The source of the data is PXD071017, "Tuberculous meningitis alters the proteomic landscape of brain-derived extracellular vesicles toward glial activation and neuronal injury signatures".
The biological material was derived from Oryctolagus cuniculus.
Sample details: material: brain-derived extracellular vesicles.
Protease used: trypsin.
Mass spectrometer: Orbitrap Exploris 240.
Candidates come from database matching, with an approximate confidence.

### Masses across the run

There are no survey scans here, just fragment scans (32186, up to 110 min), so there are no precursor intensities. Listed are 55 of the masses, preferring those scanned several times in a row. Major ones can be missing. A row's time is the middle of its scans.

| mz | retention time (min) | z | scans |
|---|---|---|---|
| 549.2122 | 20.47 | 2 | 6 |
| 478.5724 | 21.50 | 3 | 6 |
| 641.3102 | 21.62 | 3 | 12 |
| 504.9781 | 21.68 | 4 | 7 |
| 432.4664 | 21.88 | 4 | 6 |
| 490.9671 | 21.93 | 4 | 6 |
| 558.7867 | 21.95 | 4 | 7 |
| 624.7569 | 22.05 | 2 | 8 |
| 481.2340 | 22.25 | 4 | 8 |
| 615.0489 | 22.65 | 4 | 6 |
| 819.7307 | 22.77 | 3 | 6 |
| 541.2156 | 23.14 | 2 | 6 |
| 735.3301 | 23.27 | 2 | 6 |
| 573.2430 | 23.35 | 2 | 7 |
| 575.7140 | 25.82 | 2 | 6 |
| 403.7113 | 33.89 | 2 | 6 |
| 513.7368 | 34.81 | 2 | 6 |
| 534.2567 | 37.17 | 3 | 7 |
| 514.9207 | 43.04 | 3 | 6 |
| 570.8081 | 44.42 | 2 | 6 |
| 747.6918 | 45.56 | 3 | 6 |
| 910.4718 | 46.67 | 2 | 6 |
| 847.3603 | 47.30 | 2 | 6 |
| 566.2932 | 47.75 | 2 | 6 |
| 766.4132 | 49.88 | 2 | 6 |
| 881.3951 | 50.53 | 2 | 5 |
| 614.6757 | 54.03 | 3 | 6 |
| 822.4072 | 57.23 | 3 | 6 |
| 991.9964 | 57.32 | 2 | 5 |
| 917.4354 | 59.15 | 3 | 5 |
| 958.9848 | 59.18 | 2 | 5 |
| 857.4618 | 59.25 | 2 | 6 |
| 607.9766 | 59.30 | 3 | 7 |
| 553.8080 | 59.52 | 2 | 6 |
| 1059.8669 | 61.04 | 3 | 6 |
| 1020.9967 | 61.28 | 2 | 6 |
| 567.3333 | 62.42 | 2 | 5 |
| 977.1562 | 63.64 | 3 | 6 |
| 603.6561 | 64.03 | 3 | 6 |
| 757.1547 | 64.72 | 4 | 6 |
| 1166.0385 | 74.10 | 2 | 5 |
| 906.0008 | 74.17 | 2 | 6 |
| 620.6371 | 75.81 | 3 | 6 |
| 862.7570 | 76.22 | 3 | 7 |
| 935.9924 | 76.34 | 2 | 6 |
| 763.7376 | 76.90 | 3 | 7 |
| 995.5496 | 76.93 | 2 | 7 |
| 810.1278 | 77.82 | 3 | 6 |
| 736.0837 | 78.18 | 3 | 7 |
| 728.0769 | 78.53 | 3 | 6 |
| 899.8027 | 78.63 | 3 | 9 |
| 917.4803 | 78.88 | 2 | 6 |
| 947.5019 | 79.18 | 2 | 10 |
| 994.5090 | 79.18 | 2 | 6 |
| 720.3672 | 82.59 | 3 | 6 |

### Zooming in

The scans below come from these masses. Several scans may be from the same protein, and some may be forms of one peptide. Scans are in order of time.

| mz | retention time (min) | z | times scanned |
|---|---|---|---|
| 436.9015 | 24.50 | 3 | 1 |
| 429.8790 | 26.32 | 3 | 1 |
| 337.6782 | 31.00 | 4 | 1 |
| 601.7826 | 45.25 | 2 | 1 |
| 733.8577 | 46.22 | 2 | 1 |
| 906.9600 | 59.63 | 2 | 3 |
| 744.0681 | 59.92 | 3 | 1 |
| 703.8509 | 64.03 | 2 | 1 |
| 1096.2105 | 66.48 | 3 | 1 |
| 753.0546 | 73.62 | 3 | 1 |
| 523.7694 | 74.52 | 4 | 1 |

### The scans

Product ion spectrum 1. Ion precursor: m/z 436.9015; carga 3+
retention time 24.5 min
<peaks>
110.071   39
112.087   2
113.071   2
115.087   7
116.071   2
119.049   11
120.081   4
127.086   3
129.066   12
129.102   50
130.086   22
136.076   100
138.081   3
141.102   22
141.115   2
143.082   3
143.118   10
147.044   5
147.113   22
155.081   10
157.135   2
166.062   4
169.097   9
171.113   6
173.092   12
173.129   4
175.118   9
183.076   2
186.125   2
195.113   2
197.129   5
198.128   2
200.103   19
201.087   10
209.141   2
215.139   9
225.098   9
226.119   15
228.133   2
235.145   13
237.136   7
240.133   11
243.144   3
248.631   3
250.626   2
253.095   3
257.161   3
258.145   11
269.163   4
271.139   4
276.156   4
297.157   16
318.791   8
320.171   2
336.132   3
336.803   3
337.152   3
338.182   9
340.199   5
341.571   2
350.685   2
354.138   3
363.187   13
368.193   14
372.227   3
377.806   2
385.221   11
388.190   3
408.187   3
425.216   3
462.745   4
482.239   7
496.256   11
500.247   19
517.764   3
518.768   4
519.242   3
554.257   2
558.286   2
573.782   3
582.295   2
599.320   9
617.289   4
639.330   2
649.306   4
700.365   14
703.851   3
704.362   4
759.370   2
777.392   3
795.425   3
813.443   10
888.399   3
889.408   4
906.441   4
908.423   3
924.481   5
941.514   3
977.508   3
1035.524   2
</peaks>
Peak assignments:
110.07 immonium H
129.10 y1-18
130.09 y1-17
141.10 a2
147.11 y1
169.10 b2
173.09 y3-18^2
200.10 int(AGA)
226.12 b3
250.63 y4^2
258.15 y2-18
269.16 a4
271.14 int(AAQ)
276.16 y2
297.16 b4
320.17 int(TVH-18)
336.13 int(HSE-18)
338.18 int(TVH)
340.20 a5
350.69 y6^2
354.14 int(HSE)
363.19 y3
368.19 b5
425.22 int(TVHS)
462.75 y8-17^2
482.24 y4-18
496.26 b6
500.25 y4
582.30 y5-17
599.32 y5
700.37 y6
813.44 y7
924.48 y8-17
941.51 y8
Putative IDs:
* PAGAAQLTVHSEK	90%
* RVESEVLASYR	5%
More than one peptide fits the precursor and some of the fragments.

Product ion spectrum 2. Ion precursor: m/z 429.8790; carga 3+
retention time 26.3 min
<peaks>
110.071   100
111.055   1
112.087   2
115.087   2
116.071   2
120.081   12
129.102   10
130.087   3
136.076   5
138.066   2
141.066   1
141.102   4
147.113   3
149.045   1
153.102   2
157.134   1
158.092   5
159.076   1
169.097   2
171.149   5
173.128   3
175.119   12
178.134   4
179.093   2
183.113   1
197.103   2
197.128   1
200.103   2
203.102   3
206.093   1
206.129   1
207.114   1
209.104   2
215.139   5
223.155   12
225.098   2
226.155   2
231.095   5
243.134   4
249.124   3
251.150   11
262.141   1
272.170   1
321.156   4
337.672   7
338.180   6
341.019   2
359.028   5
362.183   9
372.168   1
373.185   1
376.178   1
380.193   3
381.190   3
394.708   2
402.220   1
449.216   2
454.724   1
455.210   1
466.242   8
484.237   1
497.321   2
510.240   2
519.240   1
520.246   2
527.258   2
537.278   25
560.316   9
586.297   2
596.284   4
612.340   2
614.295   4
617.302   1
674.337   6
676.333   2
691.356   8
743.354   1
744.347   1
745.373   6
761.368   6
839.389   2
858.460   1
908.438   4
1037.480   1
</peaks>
Peak assignments:
110.07 immonium H
112.09 immonium R-17
120.08 immonium F
136.08 immonium Y
158.09 y1-17
175.12 y1
197.10 int(SH-28)
200.10 int(AQ)
209.10 int(HA)
215.14 int(LE-28)
223.16 a2
225.10 int(SH)
243.13 int(LE)
251.15 b2
321.16 y2-17
337.67 y5^2
338.18 y2
362.18 b3-18
372.17 int(FSH)
376.18 b6^2
380.19 b3
381.19 y6^2
449.22 y3-17
454.72 y7^2
466.24 y3
510.24 y8-18^2
519.24 y8^2
520.25 y4-17
527.26 b4
537.28 y4
586.30 a5
596.28 b5-18
614.30 b5
674.34 y5
743.35 y6-18
744.35 y6-17
761.37 y6
908.44 y7
1037.48 y8
Putative IDs:
* HLEFSHAQYR	99%
Protein: N-acetylneuraminate-9-phosphate synthase (NANS, G1TLY5)

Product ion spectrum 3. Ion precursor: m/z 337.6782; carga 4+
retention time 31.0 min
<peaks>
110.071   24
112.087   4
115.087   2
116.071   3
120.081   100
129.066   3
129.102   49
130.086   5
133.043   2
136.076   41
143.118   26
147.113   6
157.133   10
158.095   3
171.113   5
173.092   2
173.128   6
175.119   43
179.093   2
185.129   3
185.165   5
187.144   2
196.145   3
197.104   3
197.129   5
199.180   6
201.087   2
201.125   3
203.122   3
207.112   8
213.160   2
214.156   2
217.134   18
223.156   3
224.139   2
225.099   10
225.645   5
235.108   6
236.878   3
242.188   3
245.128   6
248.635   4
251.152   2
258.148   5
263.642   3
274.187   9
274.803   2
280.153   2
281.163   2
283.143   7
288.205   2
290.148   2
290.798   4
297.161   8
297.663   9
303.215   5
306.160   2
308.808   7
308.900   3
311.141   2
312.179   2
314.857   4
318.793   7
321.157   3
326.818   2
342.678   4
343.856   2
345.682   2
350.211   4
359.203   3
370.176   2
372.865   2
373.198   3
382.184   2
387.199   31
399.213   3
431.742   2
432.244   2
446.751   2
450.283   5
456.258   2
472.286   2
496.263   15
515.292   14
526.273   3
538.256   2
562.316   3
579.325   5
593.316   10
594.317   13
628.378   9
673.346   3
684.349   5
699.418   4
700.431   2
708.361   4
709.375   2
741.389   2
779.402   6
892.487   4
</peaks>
Peak assignments:
110.07 immonium H
112.09 immonium R-17
120.08 immonium F
158.10 y1-17
175.12 y1
203.12 a2
217.13 y3-17^2
225.65 y3^2
281.16 y4-18^2
303.22 y2
343.86 y8^3
345.68 y5-18^2
372.87 y9^3
373.20 y9^3+i
446.75 y7^2
450.28 y3
579.33 y4
708.36 y5
779.40 y6
892.49 y7
Putative IDs:
* MVSHLAEEFKR via the M+1 peak	90%
* LDVGEAVAPPSHR	5%
More than one peptide fits the precursor and some of the fragments.
Another precursor seems to contribute: FYALKPDR/3 at m/z 337.19, with y2 290.15, b2 311.14, y3 387.20, y4 515.29, y5 628.38, y6 699.42

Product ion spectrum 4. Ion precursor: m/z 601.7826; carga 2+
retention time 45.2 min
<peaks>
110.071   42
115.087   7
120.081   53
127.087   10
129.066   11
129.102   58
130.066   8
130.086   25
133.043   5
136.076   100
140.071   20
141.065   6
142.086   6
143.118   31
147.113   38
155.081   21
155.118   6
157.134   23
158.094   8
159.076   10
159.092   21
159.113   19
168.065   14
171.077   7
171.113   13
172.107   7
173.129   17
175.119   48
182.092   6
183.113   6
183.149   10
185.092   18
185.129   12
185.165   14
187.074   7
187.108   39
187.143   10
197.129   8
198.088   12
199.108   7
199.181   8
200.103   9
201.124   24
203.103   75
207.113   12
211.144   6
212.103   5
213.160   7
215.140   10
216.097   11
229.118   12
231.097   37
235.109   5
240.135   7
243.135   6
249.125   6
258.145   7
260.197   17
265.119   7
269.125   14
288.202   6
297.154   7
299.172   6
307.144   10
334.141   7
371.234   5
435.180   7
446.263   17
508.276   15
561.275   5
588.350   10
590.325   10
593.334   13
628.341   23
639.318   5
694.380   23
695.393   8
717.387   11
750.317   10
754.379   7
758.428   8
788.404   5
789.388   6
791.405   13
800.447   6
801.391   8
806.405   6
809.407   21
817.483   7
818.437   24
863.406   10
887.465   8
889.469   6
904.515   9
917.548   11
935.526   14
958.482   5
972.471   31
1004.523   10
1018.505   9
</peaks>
Peak assignments:
120.08 immonium F
129.10 y1-18
130.09 y1-17
136.08 immonium Y
147.11 y1
203.10 a2
231.10 b2
260.20 y2
334.14 int(FGE)
371.23 y3-18
446.26 y4
593.33 y5
694.38 y6
791.41 y7-18
809.41 y7
972.47 y8
Putative IDs:
* TEYDTFGELK	99%
Protein: Fumarate hydratase, mitochondrial (FH, G1TUE0)

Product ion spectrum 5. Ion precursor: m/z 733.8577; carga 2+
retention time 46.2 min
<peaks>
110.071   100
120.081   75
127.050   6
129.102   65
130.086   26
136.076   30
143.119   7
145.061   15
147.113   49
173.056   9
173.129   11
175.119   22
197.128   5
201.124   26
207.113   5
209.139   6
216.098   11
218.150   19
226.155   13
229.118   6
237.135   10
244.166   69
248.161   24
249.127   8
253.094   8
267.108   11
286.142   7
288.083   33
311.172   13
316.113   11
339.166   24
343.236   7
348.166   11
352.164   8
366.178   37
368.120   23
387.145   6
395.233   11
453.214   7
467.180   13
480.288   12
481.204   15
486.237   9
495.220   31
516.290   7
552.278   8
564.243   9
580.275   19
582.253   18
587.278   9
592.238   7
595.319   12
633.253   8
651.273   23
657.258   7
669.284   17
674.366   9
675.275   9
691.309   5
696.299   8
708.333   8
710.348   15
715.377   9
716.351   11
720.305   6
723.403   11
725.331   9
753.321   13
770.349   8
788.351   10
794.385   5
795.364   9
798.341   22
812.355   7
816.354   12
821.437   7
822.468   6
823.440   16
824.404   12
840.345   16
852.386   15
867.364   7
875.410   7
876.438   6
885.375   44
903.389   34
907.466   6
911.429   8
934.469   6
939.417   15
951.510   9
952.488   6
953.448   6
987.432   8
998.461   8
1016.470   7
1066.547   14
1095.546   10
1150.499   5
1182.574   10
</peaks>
Peak assignments: -
Putative IDs: unassigned
Part of the spectrum fits: DLHESSFSLSGSQIDDHVPK/3 at m/z 733.35, with y1 147.11, b2 229.12, y2 244.17, y3 343.24, b3 366.18, b4 495.22, b5 582.25, y5 595.32, b6 669.28, y6 710.35, b7 816.35, b8 903.39, b9 1016.47, y10 1095.55, y11 1182.57

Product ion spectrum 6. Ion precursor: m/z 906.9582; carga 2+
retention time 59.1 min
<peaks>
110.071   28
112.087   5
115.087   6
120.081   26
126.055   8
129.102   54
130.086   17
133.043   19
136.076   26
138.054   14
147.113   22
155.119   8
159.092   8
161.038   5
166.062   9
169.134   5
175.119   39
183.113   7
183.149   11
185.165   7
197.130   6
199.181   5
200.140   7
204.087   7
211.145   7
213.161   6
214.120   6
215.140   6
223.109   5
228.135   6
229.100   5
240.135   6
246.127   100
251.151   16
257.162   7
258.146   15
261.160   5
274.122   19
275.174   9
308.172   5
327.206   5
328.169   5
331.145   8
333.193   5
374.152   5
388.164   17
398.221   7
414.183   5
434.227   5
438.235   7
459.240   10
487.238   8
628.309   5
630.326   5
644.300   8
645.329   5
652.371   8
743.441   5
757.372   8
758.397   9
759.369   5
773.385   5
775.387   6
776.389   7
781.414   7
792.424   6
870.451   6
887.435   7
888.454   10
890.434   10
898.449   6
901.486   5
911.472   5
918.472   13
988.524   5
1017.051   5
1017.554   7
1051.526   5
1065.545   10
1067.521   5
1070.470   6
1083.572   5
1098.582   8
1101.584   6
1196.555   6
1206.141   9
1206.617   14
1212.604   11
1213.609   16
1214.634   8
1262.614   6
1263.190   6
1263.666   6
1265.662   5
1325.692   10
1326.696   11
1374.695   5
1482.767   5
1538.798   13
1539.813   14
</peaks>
Peak assignments: -
Putative IDs: unidentified
Part of the spectrum fits: C(cam)IGGVIFFHETLYQK/2 at m/z 906.46, with y1 147.11, b2 274.12, y2 275.17, b3 331.15, b4 388.16, y3 438.24, y5 652.37, y6 781.41, y7 918.47, y9 1212.60, y10 1325.69, b12 1374.70, y13 1538.80

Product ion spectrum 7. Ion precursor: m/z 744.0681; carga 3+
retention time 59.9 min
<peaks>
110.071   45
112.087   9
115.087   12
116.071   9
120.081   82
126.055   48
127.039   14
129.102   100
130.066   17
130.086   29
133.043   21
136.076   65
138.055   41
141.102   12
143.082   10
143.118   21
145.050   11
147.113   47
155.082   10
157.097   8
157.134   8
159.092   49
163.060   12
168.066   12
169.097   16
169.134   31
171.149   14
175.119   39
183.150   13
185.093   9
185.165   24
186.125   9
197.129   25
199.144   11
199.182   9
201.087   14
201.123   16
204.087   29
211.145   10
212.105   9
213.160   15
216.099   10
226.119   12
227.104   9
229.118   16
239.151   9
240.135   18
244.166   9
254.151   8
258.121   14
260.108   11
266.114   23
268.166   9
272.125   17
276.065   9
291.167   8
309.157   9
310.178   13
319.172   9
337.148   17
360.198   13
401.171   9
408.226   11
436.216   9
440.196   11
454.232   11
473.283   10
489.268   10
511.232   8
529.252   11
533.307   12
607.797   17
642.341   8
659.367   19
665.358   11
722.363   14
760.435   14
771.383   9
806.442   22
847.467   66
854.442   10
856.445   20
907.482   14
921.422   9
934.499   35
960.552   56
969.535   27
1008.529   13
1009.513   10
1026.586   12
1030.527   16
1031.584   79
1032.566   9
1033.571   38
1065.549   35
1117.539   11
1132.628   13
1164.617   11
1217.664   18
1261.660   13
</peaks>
Peak assignments:
112.09 immonium R-17
120.08 immonium F
159.09 immonium W
171.15 a2
175.12 y1
199.14 b2
254.15 int(PVG)
268.17 b5-18^2
310.18 b3-18
360.20 y3
473.28 y4
642.34 y5-17
659.37 y5
806.44 y6
856.45 b8
907.48 y7
969.54 b9
1008.53 y8
1065.55 y9
1164.62 y10
1261.66 y11
Putative IDs:
* VVEKPSTDLPVGTTFWLGQR	99%
Protein: Protein kinase C-binding protein NELL2 (NELL2, G1TC91)

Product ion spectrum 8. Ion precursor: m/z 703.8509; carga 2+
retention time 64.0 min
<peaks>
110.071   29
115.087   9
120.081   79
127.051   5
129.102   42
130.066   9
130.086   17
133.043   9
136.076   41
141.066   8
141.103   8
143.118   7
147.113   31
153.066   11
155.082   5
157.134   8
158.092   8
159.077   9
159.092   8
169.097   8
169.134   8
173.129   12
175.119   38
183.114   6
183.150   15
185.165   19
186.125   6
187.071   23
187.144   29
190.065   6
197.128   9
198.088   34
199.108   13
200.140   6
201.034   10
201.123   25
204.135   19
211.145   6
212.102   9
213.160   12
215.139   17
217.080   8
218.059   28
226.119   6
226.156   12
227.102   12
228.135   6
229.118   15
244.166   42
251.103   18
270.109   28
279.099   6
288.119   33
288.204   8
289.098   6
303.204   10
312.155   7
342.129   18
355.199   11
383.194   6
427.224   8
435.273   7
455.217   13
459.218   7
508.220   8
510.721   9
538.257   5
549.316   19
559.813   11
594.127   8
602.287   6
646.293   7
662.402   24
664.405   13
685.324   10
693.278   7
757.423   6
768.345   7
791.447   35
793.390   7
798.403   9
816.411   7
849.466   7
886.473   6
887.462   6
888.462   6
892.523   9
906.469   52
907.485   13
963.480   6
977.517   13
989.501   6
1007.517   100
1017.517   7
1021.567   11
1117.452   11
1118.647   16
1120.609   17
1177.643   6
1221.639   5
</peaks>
Peak assignments:
120.08 immonium F
129.10 y1-18
130.09 y1-17
133.04 immonium C(cam)
147.11 y1
186.13 y2-18
190.07 a2
204.14 y2
218.06 b2
289.10 b3
303.20 y3
559.81 y10^2
664.41 y6
892.52 y8
1021.57 y9
Putative IDs:
* GC(cam)APEDIFTLVGK	99%
Protein: N-acetylneuraminate-9-phosphate synthase (NANS, G1TLY5)

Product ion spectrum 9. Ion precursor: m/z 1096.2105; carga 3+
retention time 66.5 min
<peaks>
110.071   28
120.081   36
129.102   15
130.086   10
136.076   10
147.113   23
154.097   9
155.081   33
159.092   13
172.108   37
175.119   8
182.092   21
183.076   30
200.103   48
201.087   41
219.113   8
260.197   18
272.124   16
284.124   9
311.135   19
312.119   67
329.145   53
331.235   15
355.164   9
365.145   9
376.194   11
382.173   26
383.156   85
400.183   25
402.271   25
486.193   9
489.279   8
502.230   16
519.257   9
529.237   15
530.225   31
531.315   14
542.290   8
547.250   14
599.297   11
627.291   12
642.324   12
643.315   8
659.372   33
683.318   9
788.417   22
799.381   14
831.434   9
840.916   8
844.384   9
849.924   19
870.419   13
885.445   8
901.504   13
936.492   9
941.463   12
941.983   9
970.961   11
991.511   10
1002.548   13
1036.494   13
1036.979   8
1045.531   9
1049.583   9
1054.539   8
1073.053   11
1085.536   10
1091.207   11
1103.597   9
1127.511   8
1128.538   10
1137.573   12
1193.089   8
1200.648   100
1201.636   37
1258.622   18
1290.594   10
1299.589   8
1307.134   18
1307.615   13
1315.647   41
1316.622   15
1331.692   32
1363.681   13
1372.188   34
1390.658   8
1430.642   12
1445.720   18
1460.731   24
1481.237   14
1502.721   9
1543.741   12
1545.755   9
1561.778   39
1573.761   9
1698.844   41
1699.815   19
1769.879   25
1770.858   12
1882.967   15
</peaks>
Peak assignments:
110.07 immonium H
120.08 immonium F
159.09 immonium W
175.12 y1
376.19 y3
489.28 y4
599.30 a5
627.29 b5
831.43 y7
936.49 b8
1045.53 y9
1049.58 b9
1390.66 b25-17^2
Putative IDs:
* LNDHFPLVIWQTGSGTQTNMN(deam)VNEVISNR via the M+1 peak	45%
* LNDHFPLVIWQTGSGTQTNMNVNEVISNR via the M+2 peak	20%
* other	35%
The 1 Da shift has two readings: isotope or deamidation.
Protein: Fumarate hydratase, mitochondrial (FH, G1TUE0), if the peptide is right

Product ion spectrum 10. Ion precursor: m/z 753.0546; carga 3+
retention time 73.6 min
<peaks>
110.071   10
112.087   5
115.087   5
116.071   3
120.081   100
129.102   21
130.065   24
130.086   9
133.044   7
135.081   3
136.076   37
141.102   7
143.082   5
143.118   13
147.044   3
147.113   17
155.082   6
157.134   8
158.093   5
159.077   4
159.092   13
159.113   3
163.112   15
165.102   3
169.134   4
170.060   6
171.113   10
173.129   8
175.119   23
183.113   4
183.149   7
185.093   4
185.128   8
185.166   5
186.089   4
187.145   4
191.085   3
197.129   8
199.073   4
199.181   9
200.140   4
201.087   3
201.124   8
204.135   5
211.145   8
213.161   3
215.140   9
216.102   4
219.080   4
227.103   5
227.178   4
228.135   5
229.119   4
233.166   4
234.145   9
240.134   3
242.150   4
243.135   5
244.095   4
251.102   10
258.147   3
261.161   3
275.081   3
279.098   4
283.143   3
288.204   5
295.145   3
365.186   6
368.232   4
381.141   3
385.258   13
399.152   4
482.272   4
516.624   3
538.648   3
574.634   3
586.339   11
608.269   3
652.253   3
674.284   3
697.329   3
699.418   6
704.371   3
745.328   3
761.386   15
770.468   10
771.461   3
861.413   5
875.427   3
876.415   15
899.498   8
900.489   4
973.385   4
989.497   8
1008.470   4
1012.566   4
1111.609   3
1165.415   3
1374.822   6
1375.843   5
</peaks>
Peak assignments: -
Putative IDs: none found
Part of the spectrum fits: AVANETGAFFFLINGPEIMSK/3 at m/z 752.72, with y1 147.11, b2 171.11, y2 234.15, b3 242.15, y3 365.19, y7 761.39, b9 861.41, y8 875.43

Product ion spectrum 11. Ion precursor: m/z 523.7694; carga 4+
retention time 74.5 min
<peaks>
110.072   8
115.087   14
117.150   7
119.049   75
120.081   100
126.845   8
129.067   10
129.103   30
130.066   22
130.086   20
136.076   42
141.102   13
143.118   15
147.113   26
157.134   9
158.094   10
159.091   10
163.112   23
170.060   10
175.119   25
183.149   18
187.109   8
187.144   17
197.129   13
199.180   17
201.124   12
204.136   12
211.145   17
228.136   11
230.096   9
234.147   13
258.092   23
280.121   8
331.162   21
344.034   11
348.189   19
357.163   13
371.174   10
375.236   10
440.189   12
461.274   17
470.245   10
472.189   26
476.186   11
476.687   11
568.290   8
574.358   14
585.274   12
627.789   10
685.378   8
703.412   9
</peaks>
Peak assignments:
129.10 b2^2
130.09 y1-17
147.11 y1
234.15 y2
461.27 y4
Putative IDs:
* KKPGMTMC(cam)C(cam)AKLPQNISK	45%
* LPPRSEDIYVDPAAYVMR	5%
* other	50%
More than one peptide fits the precursor and some of the fragments.
Protein: Tyrosine-protein phosphatase non-receptor type (PTPN4, G1SV09), if the peptide is right

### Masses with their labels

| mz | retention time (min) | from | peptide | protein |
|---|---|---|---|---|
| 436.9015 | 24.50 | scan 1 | PAGAAQLTVHSEK | - |
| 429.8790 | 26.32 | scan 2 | HLEFSHAQYR | NANS |
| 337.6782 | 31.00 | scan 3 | MVSHLAEEFKR via the M+1 peak | - |
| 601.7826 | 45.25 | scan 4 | TEYDTFGELK | Fumarate hydratase, mitochondrial (G1TUE0) |
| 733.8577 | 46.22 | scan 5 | unlabelled | - |
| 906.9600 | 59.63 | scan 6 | unlabelled | - |
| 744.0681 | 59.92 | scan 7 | VVEKPSTDLPVGTTFWLGQR | NELL2 |
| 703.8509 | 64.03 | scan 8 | GC(cam)APEDIFTLVGK | NANS |
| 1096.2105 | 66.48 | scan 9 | LNDHFPLVIWQTGSGTQTNMN(deam)VNEVISNR via the M+1 peak (only a guess) | Fumarate hydratase, mitochondrial (G1TUE0), if the peptide is right |
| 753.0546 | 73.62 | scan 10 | unlabelled | - |
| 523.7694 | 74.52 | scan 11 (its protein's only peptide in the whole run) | KKPGMTMC(cam)C(cam)AKLPQNISK (only a guess) | PTPN4, if the peptide is right (rests on one peptide) |

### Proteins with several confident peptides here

- Scans 2 and 8: 2 peptides of N-acetylneuraminate-9-phosphate synthase (NANS, G1TLY5). These scans cover residues 87-96 and 385-397 of its 423 residues.